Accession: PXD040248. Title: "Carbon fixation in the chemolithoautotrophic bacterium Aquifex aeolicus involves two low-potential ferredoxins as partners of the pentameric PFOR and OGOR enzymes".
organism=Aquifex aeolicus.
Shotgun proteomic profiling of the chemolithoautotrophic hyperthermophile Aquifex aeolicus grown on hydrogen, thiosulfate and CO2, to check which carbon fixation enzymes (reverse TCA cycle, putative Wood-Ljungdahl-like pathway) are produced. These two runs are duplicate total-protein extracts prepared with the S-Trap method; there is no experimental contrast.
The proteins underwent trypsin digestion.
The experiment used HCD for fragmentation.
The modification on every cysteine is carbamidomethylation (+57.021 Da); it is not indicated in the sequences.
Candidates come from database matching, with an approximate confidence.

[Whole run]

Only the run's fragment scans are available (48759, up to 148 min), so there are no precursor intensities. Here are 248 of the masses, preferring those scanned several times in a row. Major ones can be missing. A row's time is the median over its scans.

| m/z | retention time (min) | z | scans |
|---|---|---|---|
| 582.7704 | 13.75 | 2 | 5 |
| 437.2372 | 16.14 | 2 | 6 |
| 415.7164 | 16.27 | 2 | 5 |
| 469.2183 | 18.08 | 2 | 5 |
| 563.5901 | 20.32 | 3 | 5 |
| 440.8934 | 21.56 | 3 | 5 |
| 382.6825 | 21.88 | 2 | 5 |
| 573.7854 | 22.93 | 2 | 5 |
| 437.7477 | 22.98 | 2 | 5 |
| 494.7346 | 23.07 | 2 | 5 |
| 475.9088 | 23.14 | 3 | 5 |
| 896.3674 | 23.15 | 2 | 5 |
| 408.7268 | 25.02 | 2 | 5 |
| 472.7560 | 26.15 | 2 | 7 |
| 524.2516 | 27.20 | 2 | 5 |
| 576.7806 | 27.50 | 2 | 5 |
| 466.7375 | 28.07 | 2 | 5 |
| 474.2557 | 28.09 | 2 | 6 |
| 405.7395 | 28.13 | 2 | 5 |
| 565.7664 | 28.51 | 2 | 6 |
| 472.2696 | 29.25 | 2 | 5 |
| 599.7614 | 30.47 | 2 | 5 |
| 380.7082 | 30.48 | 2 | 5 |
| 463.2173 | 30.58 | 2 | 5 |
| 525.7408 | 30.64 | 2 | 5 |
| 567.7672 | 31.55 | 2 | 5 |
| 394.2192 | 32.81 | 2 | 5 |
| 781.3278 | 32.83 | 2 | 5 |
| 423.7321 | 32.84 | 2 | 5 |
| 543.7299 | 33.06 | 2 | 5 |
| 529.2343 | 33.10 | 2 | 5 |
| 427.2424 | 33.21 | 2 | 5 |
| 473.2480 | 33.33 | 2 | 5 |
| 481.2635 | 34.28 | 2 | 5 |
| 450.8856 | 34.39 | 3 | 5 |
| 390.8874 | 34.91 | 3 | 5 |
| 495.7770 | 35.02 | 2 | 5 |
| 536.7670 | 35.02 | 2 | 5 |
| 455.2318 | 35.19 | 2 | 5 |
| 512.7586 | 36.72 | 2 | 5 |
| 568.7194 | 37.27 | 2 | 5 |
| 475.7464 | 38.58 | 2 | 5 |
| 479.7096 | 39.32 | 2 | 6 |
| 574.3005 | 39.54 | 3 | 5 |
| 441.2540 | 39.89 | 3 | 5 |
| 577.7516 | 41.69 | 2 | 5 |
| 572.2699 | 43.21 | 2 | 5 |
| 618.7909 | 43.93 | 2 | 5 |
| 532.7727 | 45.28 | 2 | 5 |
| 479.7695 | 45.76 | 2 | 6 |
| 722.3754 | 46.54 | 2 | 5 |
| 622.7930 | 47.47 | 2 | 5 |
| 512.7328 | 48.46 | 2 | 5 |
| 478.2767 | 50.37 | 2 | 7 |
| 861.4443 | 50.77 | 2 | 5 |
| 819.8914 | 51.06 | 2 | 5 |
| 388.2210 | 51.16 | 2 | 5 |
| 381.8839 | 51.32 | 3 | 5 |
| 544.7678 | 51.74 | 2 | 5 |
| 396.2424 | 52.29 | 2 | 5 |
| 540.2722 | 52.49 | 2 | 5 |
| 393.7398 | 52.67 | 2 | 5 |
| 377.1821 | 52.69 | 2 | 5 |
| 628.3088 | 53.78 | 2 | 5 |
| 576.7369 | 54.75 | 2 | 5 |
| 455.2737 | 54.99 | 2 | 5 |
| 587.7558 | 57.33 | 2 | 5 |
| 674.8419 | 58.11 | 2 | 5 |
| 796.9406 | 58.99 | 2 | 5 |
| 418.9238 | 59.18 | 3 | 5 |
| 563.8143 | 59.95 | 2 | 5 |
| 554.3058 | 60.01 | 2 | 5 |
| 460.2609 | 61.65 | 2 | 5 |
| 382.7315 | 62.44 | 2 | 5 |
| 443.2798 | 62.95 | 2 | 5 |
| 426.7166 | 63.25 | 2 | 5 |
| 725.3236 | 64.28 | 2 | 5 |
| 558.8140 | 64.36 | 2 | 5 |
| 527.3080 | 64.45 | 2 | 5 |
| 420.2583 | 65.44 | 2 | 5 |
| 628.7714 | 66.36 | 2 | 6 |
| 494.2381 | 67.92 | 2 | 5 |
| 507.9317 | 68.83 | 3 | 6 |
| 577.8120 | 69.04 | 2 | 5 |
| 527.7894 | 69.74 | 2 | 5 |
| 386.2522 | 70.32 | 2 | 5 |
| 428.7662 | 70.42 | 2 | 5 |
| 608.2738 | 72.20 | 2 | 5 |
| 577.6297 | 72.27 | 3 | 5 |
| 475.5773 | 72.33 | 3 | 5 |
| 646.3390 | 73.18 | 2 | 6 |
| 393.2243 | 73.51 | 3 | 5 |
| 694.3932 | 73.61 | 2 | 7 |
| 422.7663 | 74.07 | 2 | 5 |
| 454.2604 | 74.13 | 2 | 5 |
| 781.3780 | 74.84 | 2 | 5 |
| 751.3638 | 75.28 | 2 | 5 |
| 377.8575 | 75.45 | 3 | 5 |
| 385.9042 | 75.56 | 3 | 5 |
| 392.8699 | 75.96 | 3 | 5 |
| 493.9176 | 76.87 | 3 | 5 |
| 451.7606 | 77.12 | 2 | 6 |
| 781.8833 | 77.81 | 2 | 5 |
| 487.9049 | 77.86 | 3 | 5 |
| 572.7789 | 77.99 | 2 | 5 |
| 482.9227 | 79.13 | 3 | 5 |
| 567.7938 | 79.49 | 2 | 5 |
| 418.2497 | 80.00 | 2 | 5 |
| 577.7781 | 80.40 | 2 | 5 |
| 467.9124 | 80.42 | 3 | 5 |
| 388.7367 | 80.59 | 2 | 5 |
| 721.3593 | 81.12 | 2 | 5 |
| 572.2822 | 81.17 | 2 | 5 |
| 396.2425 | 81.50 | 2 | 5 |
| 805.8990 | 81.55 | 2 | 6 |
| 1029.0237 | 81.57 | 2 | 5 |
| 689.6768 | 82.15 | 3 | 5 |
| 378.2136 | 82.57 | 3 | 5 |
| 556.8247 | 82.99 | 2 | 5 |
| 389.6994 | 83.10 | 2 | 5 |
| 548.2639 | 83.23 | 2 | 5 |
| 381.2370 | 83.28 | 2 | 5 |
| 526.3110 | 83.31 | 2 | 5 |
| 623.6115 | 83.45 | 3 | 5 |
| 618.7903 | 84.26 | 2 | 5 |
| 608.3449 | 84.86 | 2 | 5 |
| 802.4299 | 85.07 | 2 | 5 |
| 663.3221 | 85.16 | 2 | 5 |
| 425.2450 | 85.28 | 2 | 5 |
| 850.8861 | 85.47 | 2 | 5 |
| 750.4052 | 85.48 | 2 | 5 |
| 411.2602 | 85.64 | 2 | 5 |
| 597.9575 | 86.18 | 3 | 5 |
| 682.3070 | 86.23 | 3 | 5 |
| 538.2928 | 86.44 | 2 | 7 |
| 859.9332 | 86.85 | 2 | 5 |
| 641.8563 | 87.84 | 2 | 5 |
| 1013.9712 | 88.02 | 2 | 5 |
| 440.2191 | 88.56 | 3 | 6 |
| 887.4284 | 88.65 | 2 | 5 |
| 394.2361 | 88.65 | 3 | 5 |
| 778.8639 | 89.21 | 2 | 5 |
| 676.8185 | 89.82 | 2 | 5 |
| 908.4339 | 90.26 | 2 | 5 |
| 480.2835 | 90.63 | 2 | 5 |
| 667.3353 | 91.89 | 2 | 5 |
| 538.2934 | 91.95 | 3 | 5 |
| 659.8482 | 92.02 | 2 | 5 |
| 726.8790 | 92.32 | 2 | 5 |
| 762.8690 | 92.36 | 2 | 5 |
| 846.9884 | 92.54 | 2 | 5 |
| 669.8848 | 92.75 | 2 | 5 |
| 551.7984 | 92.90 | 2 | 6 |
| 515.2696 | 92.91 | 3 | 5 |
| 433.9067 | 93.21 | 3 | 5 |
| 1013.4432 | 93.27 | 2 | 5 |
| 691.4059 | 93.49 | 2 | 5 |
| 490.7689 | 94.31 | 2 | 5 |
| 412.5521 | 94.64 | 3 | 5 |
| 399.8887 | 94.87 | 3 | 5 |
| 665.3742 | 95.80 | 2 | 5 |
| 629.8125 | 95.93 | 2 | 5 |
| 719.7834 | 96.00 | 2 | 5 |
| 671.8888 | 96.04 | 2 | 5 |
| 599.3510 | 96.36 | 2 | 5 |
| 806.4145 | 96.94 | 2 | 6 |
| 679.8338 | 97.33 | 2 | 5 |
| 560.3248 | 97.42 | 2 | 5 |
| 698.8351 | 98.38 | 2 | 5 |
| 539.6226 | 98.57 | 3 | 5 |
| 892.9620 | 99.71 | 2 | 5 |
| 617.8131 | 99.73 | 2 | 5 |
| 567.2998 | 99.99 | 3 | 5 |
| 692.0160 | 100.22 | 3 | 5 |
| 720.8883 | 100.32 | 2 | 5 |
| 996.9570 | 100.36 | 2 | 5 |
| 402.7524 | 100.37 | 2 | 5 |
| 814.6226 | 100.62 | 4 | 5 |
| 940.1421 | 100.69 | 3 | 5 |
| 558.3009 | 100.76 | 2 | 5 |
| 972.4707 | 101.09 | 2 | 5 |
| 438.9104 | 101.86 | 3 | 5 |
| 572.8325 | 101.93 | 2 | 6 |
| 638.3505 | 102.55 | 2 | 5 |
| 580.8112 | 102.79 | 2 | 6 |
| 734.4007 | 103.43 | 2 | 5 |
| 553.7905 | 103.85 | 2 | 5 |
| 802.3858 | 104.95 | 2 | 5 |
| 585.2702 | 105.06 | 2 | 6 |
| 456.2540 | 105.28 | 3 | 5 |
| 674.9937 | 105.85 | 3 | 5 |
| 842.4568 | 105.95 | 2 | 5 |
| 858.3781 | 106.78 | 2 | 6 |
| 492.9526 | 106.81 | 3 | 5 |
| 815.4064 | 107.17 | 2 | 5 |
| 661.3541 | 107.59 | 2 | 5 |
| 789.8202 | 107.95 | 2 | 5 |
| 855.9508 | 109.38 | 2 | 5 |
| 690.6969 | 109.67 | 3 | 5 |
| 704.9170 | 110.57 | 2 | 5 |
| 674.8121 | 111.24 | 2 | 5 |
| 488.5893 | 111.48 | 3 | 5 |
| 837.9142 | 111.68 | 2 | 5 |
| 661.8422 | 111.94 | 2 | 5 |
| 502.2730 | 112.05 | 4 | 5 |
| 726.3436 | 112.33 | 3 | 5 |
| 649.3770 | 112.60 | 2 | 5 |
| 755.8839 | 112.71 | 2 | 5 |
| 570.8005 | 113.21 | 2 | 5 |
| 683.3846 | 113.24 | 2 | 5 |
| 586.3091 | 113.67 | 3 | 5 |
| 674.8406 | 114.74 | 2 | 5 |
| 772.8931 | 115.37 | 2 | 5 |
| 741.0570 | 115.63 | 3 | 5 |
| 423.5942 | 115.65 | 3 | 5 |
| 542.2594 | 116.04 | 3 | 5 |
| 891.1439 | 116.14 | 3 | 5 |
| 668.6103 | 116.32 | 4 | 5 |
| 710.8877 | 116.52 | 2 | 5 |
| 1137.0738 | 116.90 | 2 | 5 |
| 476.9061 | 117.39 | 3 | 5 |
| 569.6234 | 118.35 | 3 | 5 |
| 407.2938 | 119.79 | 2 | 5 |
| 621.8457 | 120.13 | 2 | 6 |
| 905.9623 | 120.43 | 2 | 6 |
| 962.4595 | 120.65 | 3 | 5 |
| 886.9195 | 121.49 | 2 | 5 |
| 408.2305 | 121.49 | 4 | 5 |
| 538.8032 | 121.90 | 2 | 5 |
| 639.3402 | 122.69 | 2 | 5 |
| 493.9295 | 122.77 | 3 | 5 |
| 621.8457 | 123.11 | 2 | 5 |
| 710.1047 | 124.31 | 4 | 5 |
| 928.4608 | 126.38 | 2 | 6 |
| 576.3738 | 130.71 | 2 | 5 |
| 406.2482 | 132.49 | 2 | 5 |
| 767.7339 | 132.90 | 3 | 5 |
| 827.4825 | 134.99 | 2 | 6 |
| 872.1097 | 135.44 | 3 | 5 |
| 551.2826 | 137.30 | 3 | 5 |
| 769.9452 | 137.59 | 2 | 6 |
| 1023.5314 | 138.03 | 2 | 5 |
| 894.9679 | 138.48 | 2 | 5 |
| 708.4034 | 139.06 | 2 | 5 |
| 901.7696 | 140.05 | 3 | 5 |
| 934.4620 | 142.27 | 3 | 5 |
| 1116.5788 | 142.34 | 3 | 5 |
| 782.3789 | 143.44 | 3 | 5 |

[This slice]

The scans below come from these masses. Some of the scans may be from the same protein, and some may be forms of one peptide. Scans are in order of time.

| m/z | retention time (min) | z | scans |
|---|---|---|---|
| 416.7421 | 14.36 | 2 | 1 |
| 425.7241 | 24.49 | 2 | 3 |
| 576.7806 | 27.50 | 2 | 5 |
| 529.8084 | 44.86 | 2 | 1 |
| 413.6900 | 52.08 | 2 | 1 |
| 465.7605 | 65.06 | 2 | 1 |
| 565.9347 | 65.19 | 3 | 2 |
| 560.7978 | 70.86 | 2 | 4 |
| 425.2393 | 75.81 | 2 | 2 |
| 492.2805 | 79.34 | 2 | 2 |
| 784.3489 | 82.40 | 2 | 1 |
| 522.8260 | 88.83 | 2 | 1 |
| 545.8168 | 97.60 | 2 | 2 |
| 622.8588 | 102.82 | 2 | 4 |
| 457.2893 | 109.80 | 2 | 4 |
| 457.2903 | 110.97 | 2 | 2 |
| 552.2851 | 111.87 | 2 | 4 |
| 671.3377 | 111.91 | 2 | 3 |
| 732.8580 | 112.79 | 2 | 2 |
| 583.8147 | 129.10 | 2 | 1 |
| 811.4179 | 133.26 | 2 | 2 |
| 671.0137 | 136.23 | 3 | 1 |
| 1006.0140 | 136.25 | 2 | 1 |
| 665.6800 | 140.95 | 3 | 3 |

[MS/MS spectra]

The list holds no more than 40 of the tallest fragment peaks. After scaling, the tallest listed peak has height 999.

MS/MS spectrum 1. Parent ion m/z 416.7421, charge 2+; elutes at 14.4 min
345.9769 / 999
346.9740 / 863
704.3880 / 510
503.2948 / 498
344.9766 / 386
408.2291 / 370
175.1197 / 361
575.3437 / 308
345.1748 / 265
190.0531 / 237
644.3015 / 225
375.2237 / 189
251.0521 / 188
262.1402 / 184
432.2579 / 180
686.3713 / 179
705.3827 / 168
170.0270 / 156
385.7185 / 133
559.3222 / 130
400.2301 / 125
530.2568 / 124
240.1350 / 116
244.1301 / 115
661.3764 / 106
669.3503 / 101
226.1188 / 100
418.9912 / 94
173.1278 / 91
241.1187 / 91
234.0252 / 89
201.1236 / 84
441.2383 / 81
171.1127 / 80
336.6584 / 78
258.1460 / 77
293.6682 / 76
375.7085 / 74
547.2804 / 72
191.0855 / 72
Best hit: KESILDK (very strong)
Protein: Signal recognition particle receptor FtsY (ftsY, O67066)
Peak labels: 240.1350 b2-H2O, 241.1187 b2-NH3, 244.1301 y2-H2O, 258.1460 b2, 262.1402 y2, 345.1748 b3, 375.2237 y3, 408.2291 p-NH3^2, 441.2383 b4-NH3, 575.3437 y5, 669.3503 b6-NH3, 686.3713 b6, 704.3880 y6

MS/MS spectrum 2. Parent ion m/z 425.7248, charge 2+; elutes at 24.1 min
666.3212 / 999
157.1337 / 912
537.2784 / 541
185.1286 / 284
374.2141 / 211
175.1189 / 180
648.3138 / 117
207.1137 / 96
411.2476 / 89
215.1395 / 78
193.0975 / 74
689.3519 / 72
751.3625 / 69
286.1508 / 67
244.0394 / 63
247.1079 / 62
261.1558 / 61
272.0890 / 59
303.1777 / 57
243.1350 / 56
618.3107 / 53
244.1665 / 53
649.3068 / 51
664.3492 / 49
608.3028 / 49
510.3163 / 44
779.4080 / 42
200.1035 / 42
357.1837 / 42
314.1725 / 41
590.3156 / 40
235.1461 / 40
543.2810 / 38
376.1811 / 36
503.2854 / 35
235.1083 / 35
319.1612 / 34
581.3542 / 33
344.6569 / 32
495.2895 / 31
Best hit: ALEYAQR (very strong)
Protein: Signal recognition particle receptor FtsY (ftsY, O67066)
Peak labels: 157.1337 a2, 175.1189 y1, 185.1286 b2, 200.1035 int(AQ), 207.1137 int(YA-CO), 215.1395 int(LE-CO), 235.1083 int(YA), 243.1350 int(LE), 286.1508 y2-NH3, 303.1777 y2, 314.1725 b3, 374.2141 y3, 537.2784 y4, 648.3138 y5-H2O, 666.3212 y5, 779.4080 y6

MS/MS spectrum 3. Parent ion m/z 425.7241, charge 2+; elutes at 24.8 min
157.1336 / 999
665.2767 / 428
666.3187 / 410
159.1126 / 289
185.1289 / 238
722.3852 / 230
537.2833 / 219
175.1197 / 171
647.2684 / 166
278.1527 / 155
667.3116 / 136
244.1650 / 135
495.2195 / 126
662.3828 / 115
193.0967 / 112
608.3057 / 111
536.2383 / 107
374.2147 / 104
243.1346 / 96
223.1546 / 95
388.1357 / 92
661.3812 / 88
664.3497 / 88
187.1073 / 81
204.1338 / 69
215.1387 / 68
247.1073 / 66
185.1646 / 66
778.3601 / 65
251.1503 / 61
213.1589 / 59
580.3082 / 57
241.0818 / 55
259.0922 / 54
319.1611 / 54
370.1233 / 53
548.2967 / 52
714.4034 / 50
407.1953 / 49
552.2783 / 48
Same precursor as scan 2. Shared peaks include that scan's b2, y1, y3, y4 and y5.
Best hit: ALEYAQR (strong)
Protein: Signal recognition particle receptor FtsY (ftsY, O67066)
Peak labels: 157.1336 a2, 175.1197 y1, 185.1289 b2, 374.2147 y3, 537.2833 y4, 666.3187 y5

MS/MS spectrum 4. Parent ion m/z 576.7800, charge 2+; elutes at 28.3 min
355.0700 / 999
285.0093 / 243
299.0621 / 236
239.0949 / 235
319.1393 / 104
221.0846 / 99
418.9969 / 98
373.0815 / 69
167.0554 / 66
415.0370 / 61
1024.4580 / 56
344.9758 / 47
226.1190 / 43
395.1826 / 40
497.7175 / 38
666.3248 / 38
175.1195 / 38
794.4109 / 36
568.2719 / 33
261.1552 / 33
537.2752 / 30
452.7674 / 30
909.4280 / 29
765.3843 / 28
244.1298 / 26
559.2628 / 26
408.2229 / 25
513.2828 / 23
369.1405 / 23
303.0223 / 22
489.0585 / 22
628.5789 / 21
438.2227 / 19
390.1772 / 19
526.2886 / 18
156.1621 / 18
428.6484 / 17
Best hit: KDDGSIEFNK (strong)
Protein: Large ribosomal subunit protein bL21 (rplU, O67560)
Peak labels: 226.1190 b2-H2O, 244.1298 b2, 261.1552 y2, 408.2229 y3, 537.2752 y4, 568.2719 p-NH3^2, 794.4109 y7, 909.4280 y8, 1024.4580 y9

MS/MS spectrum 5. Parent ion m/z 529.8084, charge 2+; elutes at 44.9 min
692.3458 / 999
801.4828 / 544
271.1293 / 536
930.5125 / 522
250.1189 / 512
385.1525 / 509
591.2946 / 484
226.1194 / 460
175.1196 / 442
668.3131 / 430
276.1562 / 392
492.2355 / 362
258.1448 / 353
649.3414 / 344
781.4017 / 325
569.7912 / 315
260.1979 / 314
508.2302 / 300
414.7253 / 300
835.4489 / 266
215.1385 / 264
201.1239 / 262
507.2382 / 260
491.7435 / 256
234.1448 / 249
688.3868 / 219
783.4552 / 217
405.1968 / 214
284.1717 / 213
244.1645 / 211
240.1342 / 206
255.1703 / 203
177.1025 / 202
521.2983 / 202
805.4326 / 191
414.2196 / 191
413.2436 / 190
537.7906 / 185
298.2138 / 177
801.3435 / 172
Best hit: KELGLIEEK (very strong)
Protein: Signal recognition particle receptor FtsY (ftsY, O67066)
Peak labels: 240.1342 b2-H2O, 258.1448 b2, 276.1562 y2, 405.1968 y3, 521.2983 p-NH3^2, 688.3868 y6, 783.4552 b7, 930.5125 y8

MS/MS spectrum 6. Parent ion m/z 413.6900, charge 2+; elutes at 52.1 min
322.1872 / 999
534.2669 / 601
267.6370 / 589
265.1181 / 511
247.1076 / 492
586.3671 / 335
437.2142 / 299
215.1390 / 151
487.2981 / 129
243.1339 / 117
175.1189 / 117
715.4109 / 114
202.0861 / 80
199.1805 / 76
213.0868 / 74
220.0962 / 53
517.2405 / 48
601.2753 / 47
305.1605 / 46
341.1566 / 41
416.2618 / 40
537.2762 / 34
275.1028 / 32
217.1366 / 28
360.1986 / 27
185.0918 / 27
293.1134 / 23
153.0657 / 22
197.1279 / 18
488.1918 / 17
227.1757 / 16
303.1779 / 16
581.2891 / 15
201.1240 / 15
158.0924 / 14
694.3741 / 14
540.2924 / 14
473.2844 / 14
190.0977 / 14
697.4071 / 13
Best hit: unidentified

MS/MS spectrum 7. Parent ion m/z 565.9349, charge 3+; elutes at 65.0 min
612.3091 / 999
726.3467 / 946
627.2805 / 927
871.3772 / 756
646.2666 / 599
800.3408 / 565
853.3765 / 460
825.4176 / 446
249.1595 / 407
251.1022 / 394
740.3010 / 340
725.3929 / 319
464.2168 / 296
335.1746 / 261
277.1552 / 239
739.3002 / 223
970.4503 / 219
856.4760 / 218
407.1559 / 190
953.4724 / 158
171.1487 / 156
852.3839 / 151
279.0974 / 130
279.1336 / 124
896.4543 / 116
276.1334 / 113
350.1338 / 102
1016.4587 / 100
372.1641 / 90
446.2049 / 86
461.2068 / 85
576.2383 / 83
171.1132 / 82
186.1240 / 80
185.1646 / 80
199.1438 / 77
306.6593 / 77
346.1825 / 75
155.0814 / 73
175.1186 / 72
Best hit: KEEGSDPGAVVYEGMK (very strong)
Protein: Signal recognition particle receptor FtsY (ftsY, O67066)
Peak labels: 155.0814 int(PG), 171.1132 int(AV), 171.1487 int(VV-CO), 199.1438 int(VV), 335.1746 y3, 350.1338 int(YEG), 372.1641 b7^2, 446.2049 y4-H2O, 464.2168 y4, 627.2805 y5, 646.2666 b6, 726.3467 y6, 800.3408 b8, 825.4176 y7, 871.3772 b9, 896.4543 y8, 953.4724 y9, 970.4503 b10

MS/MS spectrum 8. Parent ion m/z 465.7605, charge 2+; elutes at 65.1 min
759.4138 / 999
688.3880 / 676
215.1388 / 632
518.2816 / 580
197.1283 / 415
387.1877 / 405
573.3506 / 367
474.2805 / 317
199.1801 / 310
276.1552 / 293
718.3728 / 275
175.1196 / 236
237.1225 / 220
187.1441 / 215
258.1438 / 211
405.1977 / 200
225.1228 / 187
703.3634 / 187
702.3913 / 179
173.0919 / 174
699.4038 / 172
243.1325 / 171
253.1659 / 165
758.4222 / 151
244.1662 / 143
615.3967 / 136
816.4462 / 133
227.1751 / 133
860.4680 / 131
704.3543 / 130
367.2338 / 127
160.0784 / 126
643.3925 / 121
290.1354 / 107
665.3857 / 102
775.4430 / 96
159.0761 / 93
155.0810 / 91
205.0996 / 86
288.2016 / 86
Compared with scan 5, this peptide measures about 128.10 Da lighter. The peaks in common include that scan's y2, y3 and y6.
Best hit: ELGLIEEK (very strong)
Protein: Signal recognition particle receptor FtsY (ftsY, O67066)
Peak labels: 215.1388 a2, 225.1228 b2-H2O, 243.1325 b2, 258.1438 y2-H2O, 276.1552 y2, 387.1877 y3-H2O, 405.1977 y3, 518.2816 y4, 688.3880 y6

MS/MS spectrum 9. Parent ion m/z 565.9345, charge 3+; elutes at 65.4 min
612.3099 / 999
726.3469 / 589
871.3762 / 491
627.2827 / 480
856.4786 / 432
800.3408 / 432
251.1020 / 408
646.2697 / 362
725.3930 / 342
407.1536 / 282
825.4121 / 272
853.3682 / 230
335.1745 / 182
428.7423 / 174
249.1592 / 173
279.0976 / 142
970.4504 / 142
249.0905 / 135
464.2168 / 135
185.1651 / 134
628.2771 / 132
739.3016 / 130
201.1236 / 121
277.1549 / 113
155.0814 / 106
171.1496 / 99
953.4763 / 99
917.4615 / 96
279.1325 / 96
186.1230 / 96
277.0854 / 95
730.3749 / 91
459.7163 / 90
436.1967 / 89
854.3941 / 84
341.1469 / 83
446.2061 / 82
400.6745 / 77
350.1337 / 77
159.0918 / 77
Same precursor as scan 7 and at about the same time. Shared peaks include scan 7's b9, b10, y3, y4, y5, y6, y7 and y9.
Best hit: KEEGSDPGAVVYEGMK (very strong)
Protein: Signal recognition particle receptor FtsY (ftsY, O67066)
Peak labels: 155.0814 int(PG), 335.1745 y3, 341.1469 int(DPGA), 350.1337 int(YEG), 400.6745 b8^2, 436.1967 b9^2, 446.2061 y4-H2O, 464.2168 y4, 627.2827 y5, 646.2697 b6, 726.3469 y6, 800.3408 b8, 825.4121 y7, 853.3682 b9-H2O, 871.3762 b9, 953.4763 y9, 970.4504 b10

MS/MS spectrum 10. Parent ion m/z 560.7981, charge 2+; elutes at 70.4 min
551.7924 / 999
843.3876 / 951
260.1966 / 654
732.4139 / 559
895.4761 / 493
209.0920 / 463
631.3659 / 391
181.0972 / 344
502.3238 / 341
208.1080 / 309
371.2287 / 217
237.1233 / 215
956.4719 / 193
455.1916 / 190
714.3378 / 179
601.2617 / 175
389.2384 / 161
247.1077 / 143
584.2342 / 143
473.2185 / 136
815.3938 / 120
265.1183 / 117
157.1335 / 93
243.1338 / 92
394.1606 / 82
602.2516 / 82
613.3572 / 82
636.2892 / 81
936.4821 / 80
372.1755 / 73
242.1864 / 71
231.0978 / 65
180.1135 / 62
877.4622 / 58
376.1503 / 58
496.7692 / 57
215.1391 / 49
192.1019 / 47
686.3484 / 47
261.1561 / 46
Best hit: QPYTEIEIK (very strong)
Protein: Large ribosomal subunit protein bL21 (rplU, O67560)
Peak labels: 208.1080 b2-H2O, 209.0920 b2-NH3, 215.1391 int(EI-CO), 231.0978 int(TE), 237.1233 int(YT-CO), 242.1864 y2-H2O, 243.1338 int(EI), 247.1077 int(YT-H2O), 260.1966 y2, 265.1183 int(YT), 371.2287 y3-H2O, 372.1755 int(EIE), 376.1503 int(YTE-H2O), 389.2384 y3, 394.1606 int(YTE), 496.7692 y8^2, 502.3238 y4, 551.7924 p-H2O^2, 601.2617 b5-H2O, 602.2516 b5-NH3, 613.3572 y5-H2O, 631.3659 y5, 732.4139 y6, 843.3876 b7-H2O, 877.4622 y7-H2O, 895.4761 y7, 956.4719 b8-H2O

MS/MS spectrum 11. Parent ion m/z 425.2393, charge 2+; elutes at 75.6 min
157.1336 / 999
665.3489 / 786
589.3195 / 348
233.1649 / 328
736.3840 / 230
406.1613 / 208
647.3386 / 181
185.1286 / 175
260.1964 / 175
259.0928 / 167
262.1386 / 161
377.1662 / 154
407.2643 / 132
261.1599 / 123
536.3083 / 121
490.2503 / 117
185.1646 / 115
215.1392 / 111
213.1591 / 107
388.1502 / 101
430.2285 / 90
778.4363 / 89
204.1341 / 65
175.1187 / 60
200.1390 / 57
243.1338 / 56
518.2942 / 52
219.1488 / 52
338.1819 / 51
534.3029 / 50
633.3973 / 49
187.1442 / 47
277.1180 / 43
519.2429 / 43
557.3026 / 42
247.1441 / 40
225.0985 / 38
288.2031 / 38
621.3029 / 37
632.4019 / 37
Best hit: AIEEFLK (moderate); alternatively ALEEFLK (very weak)
The sequence fits with Ile and with Leu.
Protein: Signal recognition particle receptor FtsY (ftsY, O67066)
Peak labels under the best match: 157.1336 a2, 185.1286 b2, 215.1392 int(IE-CO), 233.1649 int(FL-CO), 243.1338 int(IE), 259.0928 int(EE), 260.1964 y2, 261.1599 int(FL), 277.1180 int(EF), 388.1502 int(EEF-H2O), 406.1613 int(EEF), 407.2643 y3, 518.2942 y4-H2O, 519.2429 int(IEEF), 536.3083 y4, 647.3386 y5-H2O, 665.3489 y5, 778.4363 y6

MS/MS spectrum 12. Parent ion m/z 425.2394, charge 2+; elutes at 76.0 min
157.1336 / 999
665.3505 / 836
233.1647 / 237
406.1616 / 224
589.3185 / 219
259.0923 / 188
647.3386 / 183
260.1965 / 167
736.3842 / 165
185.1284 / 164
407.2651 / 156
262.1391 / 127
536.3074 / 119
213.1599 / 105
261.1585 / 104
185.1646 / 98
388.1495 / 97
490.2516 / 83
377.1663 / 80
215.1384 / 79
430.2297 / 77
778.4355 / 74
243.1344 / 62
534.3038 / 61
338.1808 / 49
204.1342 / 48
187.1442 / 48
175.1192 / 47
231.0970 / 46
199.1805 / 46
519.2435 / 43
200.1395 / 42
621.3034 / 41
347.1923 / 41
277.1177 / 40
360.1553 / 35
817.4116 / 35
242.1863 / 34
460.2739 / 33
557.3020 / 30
Best hit: AIEEFLK (moderate); alternatively ALEEFLK (very weak)
The sequence fits with Ile and with Leu.
Protein: Signal recognition particle receptor FtsY (ftsY, O67066)
Peak labels under the best match: 157.1336 a2, 185.1284 b2, 215.1384 int(IE-CO), 231.0970 int(EE-CO), 233.1647 int(FL-CO), 242.1863 y2-H2O, 243.1344 int(IE), 259.0923 int(EE), 260.1965 y2, 261.1585 int(FL), 277.1177 int(EF), 388.1495 int(EEF-H2O), 406.1616 int(EEF), 407.2651 y3, 519.2435 int(IEEF), 536.3074 y4, 647.3386 y5-H2O, 665.3505 y5, 778.4355 y6

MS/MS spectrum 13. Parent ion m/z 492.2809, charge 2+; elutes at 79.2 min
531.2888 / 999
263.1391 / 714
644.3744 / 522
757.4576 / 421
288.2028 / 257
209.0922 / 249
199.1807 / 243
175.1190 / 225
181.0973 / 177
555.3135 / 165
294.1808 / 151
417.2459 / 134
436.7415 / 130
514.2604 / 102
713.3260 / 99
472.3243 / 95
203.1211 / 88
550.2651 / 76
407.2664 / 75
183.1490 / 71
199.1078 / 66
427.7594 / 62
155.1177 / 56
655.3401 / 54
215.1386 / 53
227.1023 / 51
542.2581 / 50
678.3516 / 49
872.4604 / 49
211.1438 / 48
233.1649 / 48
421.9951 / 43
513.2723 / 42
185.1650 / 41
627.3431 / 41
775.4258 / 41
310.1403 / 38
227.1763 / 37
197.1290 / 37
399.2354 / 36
Best hit: EPLINELR (very strong)
Protein: Signal recognition particle receptor FtsY (ftsY, O67066)
Peak labels: 175.1190 y1, 183.1490 int(PL-CO), 199.1078 a2, 199.1807 int(LI-CO), 209.0922 b2-H2O, 211.1438 int(PL), 227.1023 b2, 227.1763 int(LI), 288.2028 y2, 399.2354 y3-H2O, 417.2459 y3, 427.7594 y7^2, 514.2604 y4-NH3, 531.2888 y4, 627.3431 y5-NH3, 644.3744 y5, 678.3516 b6-H2O, 757.4576 y6

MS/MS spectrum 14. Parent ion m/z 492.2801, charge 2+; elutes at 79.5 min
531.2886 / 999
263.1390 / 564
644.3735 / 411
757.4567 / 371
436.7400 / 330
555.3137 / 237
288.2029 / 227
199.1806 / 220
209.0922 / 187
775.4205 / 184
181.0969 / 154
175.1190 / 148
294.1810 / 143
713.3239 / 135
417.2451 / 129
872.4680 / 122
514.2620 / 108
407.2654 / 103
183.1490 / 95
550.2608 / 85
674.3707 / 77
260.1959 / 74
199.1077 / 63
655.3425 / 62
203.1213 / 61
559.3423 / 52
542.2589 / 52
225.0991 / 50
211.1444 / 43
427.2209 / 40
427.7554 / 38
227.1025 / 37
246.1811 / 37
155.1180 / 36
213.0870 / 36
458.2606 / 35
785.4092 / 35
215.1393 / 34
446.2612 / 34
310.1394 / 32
Same precursor as scan 13 and at about the same time. Shared peaks include scan 13's b2, y1, y2, y3, y4, y5, y6 and y7^2.
Best hit: EPLINELR (very strong)
Protein: Signal recognition particle receptor FtsY (ftsY, O67066)
Peak labels: 175.1190 y1, 183.1490 int(PL-CO), 199.1077 a2, 209.0922 b2-H2O, 211.1444 int(PL), 227.1025 b2, 288.2029 y2, 417.2451 y3, 427.7554 y7^2, 514.2620 y4-NH3, 531.2886 y4, 644.3735 y5, 757.4567 y6
Probable co-eluting peptide: SHPDIYPIPPDVK (3+, m/z 493.26): 225.0991 b2, 246.1811 y2, 458.2606 y4, 550.2608 b5, 555.3137 y5, 713.3239 b6

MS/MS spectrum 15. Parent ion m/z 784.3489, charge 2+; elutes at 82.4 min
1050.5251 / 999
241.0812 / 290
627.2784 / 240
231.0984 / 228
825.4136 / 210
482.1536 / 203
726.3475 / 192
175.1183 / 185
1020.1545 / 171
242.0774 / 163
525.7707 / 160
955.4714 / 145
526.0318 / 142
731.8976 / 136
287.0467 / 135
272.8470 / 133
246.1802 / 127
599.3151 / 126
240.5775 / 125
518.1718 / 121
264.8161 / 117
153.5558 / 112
Compared with scan 9, this peptide measures about 128.10 Da lighter. The peaks in common include that scan's y5, y6 and y7. Moved by the same mass: scan 9's b6 to 518.1718 (b5 here).
Best hit: EEGSDPGAVVYEGMK (strong)
Protein: Signal recognition particle receptor FtsY (ftsY, O67066)
Peak labels: 231.0984 a2, 241.0812 b2-H2O, 518.1718 b5, 525.7707 y10^2, 627.2784 y5, 726.3475 y6, 825.4136 y7, 1050.5251 y10

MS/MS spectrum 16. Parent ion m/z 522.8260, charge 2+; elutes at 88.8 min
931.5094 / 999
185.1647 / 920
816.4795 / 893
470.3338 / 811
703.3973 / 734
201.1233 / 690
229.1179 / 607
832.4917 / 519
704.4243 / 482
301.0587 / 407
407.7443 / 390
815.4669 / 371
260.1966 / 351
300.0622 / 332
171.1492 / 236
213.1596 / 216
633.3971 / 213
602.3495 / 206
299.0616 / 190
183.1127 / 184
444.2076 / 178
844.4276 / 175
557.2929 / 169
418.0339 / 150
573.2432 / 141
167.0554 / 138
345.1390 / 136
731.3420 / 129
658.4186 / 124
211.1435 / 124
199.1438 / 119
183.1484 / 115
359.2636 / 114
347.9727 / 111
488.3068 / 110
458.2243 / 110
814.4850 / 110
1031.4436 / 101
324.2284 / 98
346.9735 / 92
Best hit: LVQAYPLLK (very strong)
Protein: Signal recognition particle receptor FtsY (ftsY, O67066)
Peak labels: 185.1647 a2, 213.1596 b2, 260.1966 y2, 324.2284 int(PLL), 470.3338 y4, 633.3971 y5, 815.4669 y7-NH3, 832.4917 y7
Probable co-eluting peptide: IDITNEVLK (2+, m/z 522.80): 229.1179 b2, 359.2636 y3, 488.3068 y4, 557.2929 b5, 602.3495 y5, 703.3973 y6, 816.4795 y7, 931.5094 y8

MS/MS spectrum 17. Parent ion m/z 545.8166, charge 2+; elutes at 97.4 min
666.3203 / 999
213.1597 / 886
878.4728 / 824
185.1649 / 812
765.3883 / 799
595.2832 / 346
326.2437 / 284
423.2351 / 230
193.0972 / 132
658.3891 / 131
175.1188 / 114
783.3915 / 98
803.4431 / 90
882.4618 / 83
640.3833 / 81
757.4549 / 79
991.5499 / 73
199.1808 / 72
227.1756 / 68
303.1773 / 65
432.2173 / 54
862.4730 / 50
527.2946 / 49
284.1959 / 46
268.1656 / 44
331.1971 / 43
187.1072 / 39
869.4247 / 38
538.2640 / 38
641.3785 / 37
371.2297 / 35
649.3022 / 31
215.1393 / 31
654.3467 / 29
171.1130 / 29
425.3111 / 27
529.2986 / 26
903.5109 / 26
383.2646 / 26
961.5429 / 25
Best hit: VLLVAGDTFR (very strong)
Protein: Signal recognition particle receptor FtsY (ftsY, O67066)
Peak labels: 171.1130 int(VA), 175.1188 y1, 185.1649 a2, 199.1808 int(LL-CO), 213.1597 b2, 227.1756 int(LL), 284.1959 int(LVA), 326.2437 b3, 423.2351 y3, 425.3111 b4, 538.2640 y4, 595.2832 y5, 666.3203 y6, 765.3883 y7, 878.4728 y8, 991.5499 y9

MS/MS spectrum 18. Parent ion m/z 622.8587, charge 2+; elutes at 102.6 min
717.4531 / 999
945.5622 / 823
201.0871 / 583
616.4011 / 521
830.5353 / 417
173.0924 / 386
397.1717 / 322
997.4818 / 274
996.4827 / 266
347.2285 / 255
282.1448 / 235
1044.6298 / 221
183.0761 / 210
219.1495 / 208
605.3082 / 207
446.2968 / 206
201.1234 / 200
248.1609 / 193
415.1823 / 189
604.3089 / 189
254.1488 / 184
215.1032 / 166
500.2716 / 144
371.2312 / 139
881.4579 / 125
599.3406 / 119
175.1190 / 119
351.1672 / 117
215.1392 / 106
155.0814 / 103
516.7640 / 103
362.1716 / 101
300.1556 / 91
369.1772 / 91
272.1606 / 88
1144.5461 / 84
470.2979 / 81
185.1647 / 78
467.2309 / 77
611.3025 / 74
Best hit: EAVDITGIVVTK (very strong)
Protein: Signal recognition particle receptor FtsY (ftsY, O67066)
Peak labels: 173.0924 a2, 183.0761 b2-H2O, 201.0871 b2, 201.1234 int(VT), 215.1032 int(VD), 215.1392 int(IT), 248.1609 y2, 272.1606 a3, 282.1448 b3-H2O, 300.1556 b3, 347.2285 y3, 371.2312 int(TGIV), 397.1717 b4-H2O, 415.1823 b4, 446.2968 y4, 611.3025 b6-H2O, 616.4011 y6, 717.4531 y7, 830.5353 y8, 945.5622 y9, 1044.6298 y10

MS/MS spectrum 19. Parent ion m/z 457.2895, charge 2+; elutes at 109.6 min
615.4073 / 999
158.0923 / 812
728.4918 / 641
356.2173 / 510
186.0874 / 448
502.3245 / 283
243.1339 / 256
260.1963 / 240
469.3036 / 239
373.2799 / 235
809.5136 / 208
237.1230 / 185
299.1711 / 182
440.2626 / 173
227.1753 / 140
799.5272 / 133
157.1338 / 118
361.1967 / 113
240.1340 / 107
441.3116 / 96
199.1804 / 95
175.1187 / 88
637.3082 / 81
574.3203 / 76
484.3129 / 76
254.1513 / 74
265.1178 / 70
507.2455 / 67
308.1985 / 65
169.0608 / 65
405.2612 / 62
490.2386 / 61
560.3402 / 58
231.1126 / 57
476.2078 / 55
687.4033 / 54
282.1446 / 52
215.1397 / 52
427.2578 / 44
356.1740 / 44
Best hit: NAILELIK (very strong)
Protein: Signal recognition particle receptor FtsY (ftsY, O67066)
Peak labels: 158.0923 a2, 169.0608 b2-NH3, 186.0874 b2, 199.1804 int(IL-CO), 215.1397 int(LE-CO), 227.1753 int(IL), 243.1339 int(LE), 260.1963 y2, 282.1446 b3-NH3, 299.1711 b3, 356.2173 int(ILE), 373.2799 y3, 427.2578 int(AILE), 469.3036 int(ILEL), 484.3129 y4-H2O, 502.3245 y4, 615.4073 y5, 728.4918 y6, 799.5272 y7

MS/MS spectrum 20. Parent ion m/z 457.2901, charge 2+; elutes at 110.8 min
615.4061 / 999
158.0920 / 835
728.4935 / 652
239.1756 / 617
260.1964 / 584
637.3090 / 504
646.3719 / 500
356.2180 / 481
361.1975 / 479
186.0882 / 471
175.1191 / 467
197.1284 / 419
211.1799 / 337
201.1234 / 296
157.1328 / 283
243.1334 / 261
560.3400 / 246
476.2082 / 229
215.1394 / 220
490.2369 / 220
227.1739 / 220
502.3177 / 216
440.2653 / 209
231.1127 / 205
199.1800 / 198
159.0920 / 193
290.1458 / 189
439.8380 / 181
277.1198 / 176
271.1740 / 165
Same precursor as scan 19. Recurring here: scan 19's b2, y2, y4, y5 and y6.
Best hit: NAILELIK (very strong)
Protein: Signal recognition particle receptor FtsY (ftsY, O67066)
Peak labels: 158.0920 a2, 186.0882 b2, 260.1964 y2, 271.1740 a3, 356.2180 int(ILE), 502.3177 y4, 615.4061 y5, 728.4935 y6

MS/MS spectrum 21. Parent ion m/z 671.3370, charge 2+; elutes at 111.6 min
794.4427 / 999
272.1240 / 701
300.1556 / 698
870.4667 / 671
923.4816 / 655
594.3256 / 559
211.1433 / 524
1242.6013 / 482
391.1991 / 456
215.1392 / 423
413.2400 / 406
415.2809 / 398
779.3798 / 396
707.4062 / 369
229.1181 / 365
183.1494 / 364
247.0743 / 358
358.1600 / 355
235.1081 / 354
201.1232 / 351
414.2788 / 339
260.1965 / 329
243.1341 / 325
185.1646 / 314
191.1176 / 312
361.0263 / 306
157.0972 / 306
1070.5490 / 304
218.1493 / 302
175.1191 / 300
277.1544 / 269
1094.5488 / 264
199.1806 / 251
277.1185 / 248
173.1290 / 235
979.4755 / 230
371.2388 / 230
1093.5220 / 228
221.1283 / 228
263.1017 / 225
Best hit: VGDFESLYNVAK (very strong)
Protein: Signal recognition particle receptor FtsY (ftsY, O67066)
Peak labels: 157.0972 b2, 201.1232 y2-NH3, 218.1493 y2, 272.1240 b3, 391.1991 int(LYN), 594.3256 y5, 707.4062 y6, 794.4427 y7, 923.4816 y8, 1070.5490 y9, 1242.6013 y11

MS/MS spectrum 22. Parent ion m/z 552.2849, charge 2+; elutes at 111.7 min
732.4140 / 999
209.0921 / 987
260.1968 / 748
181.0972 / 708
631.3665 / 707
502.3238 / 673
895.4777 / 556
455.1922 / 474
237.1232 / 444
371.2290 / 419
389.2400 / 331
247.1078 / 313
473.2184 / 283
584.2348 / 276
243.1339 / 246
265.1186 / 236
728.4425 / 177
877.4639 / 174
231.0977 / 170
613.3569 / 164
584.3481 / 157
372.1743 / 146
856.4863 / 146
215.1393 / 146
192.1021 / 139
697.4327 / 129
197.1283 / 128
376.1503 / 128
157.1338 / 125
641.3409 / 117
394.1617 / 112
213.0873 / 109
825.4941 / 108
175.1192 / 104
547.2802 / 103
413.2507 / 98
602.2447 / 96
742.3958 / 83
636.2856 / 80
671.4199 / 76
Against scan 10, the neutral mass is about 17.03 Da lighter. Shared peaks include that scan's y2, y3, y4, y5, y6 and y7.
Best hit: [Gln->pyro-Glu]-QPYTEIEIK (very strong)
Protein: Large ribosomal subunit protein bL21 (rplU, O67560)
Peak labels: 181.0972 a2, 209.0921 b2, 213.0873 int(TE-H2O), 215.1393 int(EI-CO), 231.0977 int(TE), 237.1232 int(YT-CO), 243.1339 int(EI), 247.1078 int(YT-H2O), 260.1968 y2, 265.1186 int(YT), 371.2290 y3-H2O, 372.1743 int(EIE), 376.1503 int(YTE-H2O), 389.2400 y3, 394.1617 int(YTE), 455.1922 b4-H2O, 502.3238 y4, 584.2348 b5-H2O, 602.2447 b5, 613.3569 y5-H2O, 631.3665 y5, 732.4140 y6, 877.4639 y7-H2O, 895.4777 y7

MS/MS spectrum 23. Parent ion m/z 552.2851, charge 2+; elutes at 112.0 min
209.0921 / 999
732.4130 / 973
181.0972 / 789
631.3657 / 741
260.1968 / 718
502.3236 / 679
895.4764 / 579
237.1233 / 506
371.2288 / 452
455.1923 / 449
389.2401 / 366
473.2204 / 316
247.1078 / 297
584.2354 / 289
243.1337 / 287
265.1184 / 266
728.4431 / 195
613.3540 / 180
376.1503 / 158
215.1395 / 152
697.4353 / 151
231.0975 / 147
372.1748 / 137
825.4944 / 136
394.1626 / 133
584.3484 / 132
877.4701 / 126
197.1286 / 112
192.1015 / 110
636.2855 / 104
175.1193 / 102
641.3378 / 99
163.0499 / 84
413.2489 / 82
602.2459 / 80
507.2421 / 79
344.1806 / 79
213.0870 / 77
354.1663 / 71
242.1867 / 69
Same precursor as scan 22 and at about the same time. Shared peaks include scan 22's b2, b5, y2, y3, y4, y5, y6 and y7.
Best hit: [Gln->pyro-Glu]-QPYTEIEIK (very strong)
Protein: Large ribosomal subunit protein bL21 (rplU, O67560)
Peak labels: 181.0972 a2, 209.0921 b2, 213.0870 int(TE-H2O), 215.1395 int(EI-CO), 231.0975 int(TE), 237.1233 int(YT-CO), 242.1867 y2-H2O, 243.1337 int(EI), 247.1078 int(YT-H2O), 260.1968 y2, 265.1184 int(YT), 344.1806 int(TEI), 354.1663 int(EIE-H2O), 371.2288 y3-H2O, 372.1748 int(EIE), 376.1503 int(YTE-H2O), 389.2401 y3, 394.1626 int(YTE), 455.1923 b4-H2O, 473.2204 int(TEIE), 502.3236 y4, 507.2421 int(YTEI), 584.2354 b5-H2O, 602.2459 b5, 613.3540 y5-H2O, 631.3657 y5, 732.4130 y6, 877.4701 y7-H2O, 895.4764 y7

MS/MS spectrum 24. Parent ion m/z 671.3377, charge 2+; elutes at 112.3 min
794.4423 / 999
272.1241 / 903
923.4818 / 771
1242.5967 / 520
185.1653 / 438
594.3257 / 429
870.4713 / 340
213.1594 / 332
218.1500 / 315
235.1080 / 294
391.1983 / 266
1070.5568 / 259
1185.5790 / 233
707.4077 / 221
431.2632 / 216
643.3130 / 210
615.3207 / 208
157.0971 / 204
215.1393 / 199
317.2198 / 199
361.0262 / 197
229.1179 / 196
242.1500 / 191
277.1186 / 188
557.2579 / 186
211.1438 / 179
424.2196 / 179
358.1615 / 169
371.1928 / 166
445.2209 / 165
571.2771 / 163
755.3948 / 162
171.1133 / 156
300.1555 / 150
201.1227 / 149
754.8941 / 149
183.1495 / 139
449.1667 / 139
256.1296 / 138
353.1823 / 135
Same precursor as scan 21. Shared peaks include that scan's b3, y2, y5, y6, y7, y8, y9 and y11.
Best hit: VGDFESLYNVAK (very strong)
Protein: Signal recognition particle receptor FtsY (ftsY, O67066)
Peak labels: 157.0971 b2, 171.1133 int(VA), 201.1227 y2-NH3, 218.1500 y2, 272.1241 b3, 277.1186 int(FE), 317.2198 y3, 391.1983 int(LYN), 431.2632 y4, 449.1667 int(GDFE), 594.3257 y5, 707.4077 y6, 794.4423 y7, 923.4818 y8, 1070.5568 y9, 1185.5790 y10, 1242.5967 y11

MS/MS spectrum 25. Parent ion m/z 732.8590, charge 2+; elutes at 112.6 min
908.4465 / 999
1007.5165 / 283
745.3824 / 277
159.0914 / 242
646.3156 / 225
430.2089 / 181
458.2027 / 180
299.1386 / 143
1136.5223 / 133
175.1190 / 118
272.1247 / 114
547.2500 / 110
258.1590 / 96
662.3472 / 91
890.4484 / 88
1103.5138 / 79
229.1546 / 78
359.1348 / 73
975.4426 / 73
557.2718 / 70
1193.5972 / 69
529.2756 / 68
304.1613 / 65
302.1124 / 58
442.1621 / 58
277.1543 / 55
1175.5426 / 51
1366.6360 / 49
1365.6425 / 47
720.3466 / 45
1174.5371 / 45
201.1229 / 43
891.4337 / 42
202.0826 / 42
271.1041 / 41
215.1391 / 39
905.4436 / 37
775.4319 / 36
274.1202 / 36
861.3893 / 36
Best hit: VGDWVYVVNEER (very strong)
Protein: Alanine racemase (alr, O67687)
Peak labels: 159.0914 imm. W, 175.1190 y1, 272.1247 b3, 274.1202 int(DW-CO), 302.1124 int(DW), 304.1613 y2, 359.1348 int(GDW), 430.2089 a4, 458.2027 b4, 529.2756 a5, 547.2500 y4, 557.2718 b5, 646.3156 y5, 745.3824 y6, 908.4465 y7, 1007.5165 y8, 1193.5972 y9, 1365.6425 y11, 1366.6360 y11 isotope

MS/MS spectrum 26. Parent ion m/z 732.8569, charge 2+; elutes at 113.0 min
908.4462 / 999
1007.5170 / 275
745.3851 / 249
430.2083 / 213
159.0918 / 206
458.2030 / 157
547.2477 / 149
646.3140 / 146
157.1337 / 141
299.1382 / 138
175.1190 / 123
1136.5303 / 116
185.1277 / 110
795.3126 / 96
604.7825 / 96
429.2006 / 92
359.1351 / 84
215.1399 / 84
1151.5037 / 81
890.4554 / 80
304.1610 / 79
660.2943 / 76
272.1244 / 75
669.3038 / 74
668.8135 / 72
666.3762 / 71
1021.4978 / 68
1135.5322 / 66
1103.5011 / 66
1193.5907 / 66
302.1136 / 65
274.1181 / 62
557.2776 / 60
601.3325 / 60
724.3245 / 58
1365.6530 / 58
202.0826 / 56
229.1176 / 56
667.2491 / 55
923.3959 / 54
Same precursor as scan 25 and at about the same time. Shared peaks include scan 25's y2, y4, y5, y6, y7, y8, y9 and y11.
Best hit: VGDWVYVVNEER (very strong)
Protein: Alanine racemase (alr, O67687)
Peak labels: 159.0918 imm. W, 175.1190 y1, 272.1244 b3, 274.1181 int(DW-CO), 302.1136 int(DW), 304.1610 y2, 359.1351 int(GDW), 430.2083 a4, 458.2030 b4, 547.2477 y4, 557.2776 b5, 646.3140 y5, 745.3851 y6, 908.4462 y7, 1007.5170 y8, 1193.5907 y9, 1365.6530 y11

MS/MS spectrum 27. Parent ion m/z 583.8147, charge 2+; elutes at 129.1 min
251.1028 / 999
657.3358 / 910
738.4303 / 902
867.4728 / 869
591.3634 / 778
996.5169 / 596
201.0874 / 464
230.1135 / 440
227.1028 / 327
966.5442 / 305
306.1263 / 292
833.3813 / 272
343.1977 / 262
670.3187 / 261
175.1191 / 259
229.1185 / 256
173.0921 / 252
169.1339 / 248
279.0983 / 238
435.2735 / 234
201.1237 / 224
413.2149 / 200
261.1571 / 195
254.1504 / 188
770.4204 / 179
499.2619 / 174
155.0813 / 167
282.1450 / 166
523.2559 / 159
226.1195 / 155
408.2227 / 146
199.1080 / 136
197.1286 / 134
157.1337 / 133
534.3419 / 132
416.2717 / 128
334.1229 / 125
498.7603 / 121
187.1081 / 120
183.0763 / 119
Best hit: EAVEFGVLFR (very strong)
Protein: Signal recognition particle receptor FtsY (ftsY, O67066)
Peak labels: 173.0921 a2, 175.1191 y1, 183.0763 b2-H2O, 201.0874 b2, 282.1450 b3-H2O, 435.2735 y3, 534.3419 y4, 591.3634 y5, 738.4303 y6, 867.4728 y7, 966.5442 y8
Probable co-eluting peptide: M[Oxidation]WYFDFNK (2+, m/z 583.75): 261.1571 y2, 334.1229 b2, 408.2227 y3, 523.2559 y4, 670.3187 y5, 833.3813 y6

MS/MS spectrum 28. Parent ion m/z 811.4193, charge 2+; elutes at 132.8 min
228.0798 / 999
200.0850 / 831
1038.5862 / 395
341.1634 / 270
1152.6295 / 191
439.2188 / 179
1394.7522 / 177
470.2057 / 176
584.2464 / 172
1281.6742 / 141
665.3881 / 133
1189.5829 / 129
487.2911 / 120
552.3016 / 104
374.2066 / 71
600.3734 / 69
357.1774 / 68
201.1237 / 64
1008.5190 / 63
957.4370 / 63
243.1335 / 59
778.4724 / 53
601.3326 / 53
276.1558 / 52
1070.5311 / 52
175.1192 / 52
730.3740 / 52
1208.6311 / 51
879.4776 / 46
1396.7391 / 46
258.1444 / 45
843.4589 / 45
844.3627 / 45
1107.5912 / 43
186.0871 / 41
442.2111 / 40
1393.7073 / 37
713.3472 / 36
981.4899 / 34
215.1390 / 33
Best hit: EVGQTVEFEALMLR (strong)
Protein: Large ribosomal subunit protein bL21 (rplU, O67560)
Peak labels: 175.1192 y1, 201.1237 a2, 258.1444 a3, 879.4776 y7, 1008.5190 y8, 1107.5912 y9, 1208.6311 y10, 1393.7073 y12

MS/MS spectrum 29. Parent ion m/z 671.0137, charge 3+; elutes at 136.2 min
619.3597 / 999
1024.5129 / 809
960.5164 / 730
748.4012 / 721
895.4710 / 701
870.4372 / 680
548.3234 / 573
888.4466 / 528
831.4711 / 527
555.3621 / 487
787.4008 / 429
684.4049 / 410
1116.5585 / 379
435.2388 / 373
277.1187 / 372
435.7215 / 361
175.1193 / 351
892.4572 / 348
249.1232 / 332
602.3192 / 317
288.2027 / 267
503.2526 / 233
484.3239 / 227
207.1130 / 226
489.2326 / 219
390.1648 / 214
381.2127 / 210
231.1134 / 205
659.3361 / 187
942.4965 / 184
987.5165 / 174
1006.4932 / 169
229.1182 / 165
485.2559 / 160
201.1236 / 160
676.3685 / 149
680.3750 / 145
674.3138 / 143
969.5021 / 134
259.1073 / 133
Best hit: LPYEVGQTVEFEALM[Oxidation]LR (very strong)
Protein: Large ribosomal subunit protein bL21 (rplU, O67560)
Peak labels: 175.1193 y1, 201.1236 int(TV), 229.1182 int(EV), 249.1232 int(EF-CO), 259.1073 int(EF-H2O), 277.1187 int(EF), 288.2027 y2, 390.1648 int(PYE), 435.2388 y3, 484.3239 y4-CH4SO, 489.2326 int(PYEV), 503.2526 b4, 548.3234 y4, 555.3621 y5-CH4SO, 602.3192 b5, 619.3597 y5, 659.3361 b6, 674.3138 int(PYEVGQ), 684.4049 y6-CH4SO, 748.4012 y6, 787.4008 b7, 831.4711 y7-CH4SO, 870.4372 b8-H2O, 888.4466 b8, 895.4710 y7, 960.5164 y8-CH4SO, 969.5021 b9-H2O, 987.5165 b9, 1024.5129 y8, 1116.5585 b10

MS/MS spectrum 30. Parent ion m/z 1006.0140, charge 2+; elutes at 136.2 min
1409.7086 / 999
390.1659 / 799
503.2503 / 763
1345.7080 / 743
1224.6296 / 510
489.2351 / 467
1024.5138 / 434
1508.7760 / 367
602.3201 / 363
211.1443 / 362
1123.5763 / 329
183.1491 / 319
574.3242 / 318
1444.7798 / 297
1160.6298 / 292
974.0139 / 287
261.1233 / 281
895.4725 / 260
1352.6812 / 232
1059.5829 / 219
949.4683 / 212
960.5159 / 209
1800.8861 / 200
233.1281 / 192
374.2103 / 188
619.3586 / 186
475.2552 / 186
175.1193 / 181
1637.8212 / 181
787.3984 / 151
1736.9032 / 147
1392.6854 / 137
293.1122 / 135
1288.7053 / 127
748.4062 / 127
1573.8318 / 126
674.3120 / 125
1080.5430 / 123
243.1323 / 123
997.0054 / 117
Same neutral mass as scan 29, in a different charge state and at about the same time. Shared peaks include scan 29's b4, b5, b7, y1, y5, y6, y7 and y8.
Best hit: LPYEVGQTVEFEALM[Oxidation]LR (very strong)
Protein: Large ribosomal subunit protein bL21 (rplU, O67560)
Peak labels: 175.1193 y1, 183.1491 a2, 211.1443 b2, 233.1281 int(PY-CO), 261.1233 int(PY), 293.1122 int(YE), 374.2103 b3, 390.1659 int(PYE), 475.2552 a4, 489.2351 int(PYEV), 503.2503 b4, 574.3242 a5, 602.3201 b5, 619.3586 y5, 674.3120 int(PYEVGQ), 748.4062 y6, 787.3984 b7, 895.4725 y7, 949.4683 y16^2, 960.5159 y8-CH4SO, 974.0139 p-CH4SO^2, 997.0054 p-H2O^2, 1024.5138 y8, 1059.5829 y9-CH4SO, 1123.5763 y9, 1160.6298 y10-CH4SO, 1224.6296 y10, 1345.7080 y12-CH4SO, 1352.6812 y11, 1409.7086 y12, 1444.7798 y13-CH4SO, 1508.7760 y13, 1573.8318 y14-CH4SO, 1637.8212 y14, 1800.8861 y15

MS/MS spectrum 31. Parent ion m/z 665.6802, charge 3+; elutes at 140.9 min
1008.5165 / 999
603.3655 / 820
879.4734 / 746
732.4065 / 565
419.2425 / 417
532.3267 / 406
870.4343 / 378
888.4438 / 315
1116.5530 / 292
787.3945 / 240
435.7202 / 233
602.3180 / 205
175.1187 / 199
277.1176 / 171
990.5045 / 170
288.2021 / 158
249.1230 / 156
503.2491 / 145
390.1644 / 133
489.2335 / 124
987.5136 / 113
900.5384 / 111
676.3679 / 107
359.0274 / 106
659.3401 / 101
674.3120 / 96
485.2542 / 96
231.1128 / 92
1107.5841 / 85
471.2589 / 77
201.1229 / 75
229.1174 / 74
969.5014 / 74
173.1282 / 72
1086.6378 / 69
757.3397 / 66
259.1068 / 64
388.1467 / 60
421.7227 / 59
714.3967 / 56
Compared with scan 30, this peptide measures about 15.99 Da lighter. Recurring here: scan 30's b4, b5, b7 and y1. Moved by the same mass: that scan's y5 to 603.3655, y6 to 732.4065, y7 to 879.4734, y8 to 1008.5165, y9 to 1107.5841.
Best hit: LPYEVGQTVEFEALMLR (very strong)
Protein: Large ribosomal subunit protein bL21 (rplU, O67560)
Peak labels: 173.1282 int(TV-CO), 175.1187 y1, 201.1229 int(TV), 229.1174 int(EV), 249.1230 int(EF-CO), 259.1068 int(EF-H2O), 277.1176 int(EF), 288.2021 y2, 390.1644 int(PYE), 419.2425 y3, 489.2335 int(PYEV), 503.2491 b4, 532.3267 y4, 602.3180 b5, 603.3655 y5, 659.3401 b6, 674.3120 int(PYEVGQ), 714.3967 y6-H2O, 732.4065 y6, 787.3945 b7, 870.4343 b8-H2O, 879.4734 y7, 888.4438 b8, 969.5014 b9-H2O, 987.5136 b9, 990.5045 y8-H2O, 1008.5165 y8, 1107.5841 y9, 1116.5530 b10

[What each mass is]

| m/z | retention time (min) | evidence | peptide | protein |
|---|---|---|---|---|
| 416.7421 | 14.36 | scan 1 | KESILDK | ftsY |
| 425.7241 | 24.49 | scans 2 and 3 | ALEYAQR | ftsY |
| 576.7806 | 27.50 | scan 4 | KDDGSIEFNK | rplU |
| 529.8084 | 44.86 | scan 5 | KELGLIEEK | ftsY |
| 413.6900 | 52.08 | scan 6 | no label | - |
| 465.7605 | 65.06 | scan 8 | ELGLIEEK | ftsY |
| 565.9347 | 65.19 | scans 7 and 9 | KEEGSDPGAVVYEGMK | ftsY |
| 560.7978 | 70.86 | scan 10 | QPYTEIEIK | rplU |
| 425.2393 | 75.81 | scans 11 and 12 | AIEEFLK (I or L uncertain) | ftsY |
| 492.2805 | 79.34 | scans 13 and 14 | EPLINELR | ftsY |
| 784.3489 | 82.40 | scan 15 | EEGSDPGAVVYEGMK | ftsY |
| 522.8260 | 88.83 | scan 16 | LVQAYPLLK | ftsY |
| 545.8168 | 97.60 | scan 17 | VLLVAGDTFR | ftsY |
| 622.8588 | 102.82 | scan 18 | EAVDITGIVVTK | ftsY |
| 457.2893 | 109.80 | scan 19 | NAILELIK | ftsY |
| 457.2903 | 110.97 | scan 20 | NAILELIK | ftsY |
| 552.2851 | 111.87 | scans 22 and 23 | [Gln->pyro-Glu]-QPYTEIEIK | rplU |
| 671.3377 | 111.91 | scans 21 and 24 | VGDFESLYNVAK | ftsY |
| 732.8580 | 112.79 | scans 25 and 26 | VGDWVYVVNEER | alr |
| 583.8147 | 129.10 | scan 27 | EAVEFGVLFR | ftsY |
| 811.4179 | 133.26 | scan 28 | EVGQTVEFEALMLR | rplU |
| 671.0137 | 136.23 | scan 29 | LPYEVGQTVEFEALM[Oxidation]LR | rplU |
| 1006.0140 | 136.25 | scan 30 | LPYEVGQTVEFEALM[Oxidation]LR | rplU |
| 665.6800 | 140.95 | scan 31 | LPYEVGQTVEFEALMLR | rplU |

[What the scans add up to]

- Scans 1, 2, 3, 5, 7, 8, 9, 11, 12, 13, 14, 15, 16, 17, 18, 19, 20, 21, 24 and 27: 14 peptides of Signal recognition particle receptor FtsY (ftsY, O67066). These scans cover residues 20-27, 62-70, 95-113, 124-130, 152-167, 177-186, 291-300, 321-336, 358-365 and 403-414 of its 461 residues.
- Scans 4, 10, 22, 23, 28, 29, 30 and 31: 4 peptides of Large ribosomal subunit protein bL21 (rplU, O67560). These scans cover residues 25-51 and 86-94 of its 98 residues.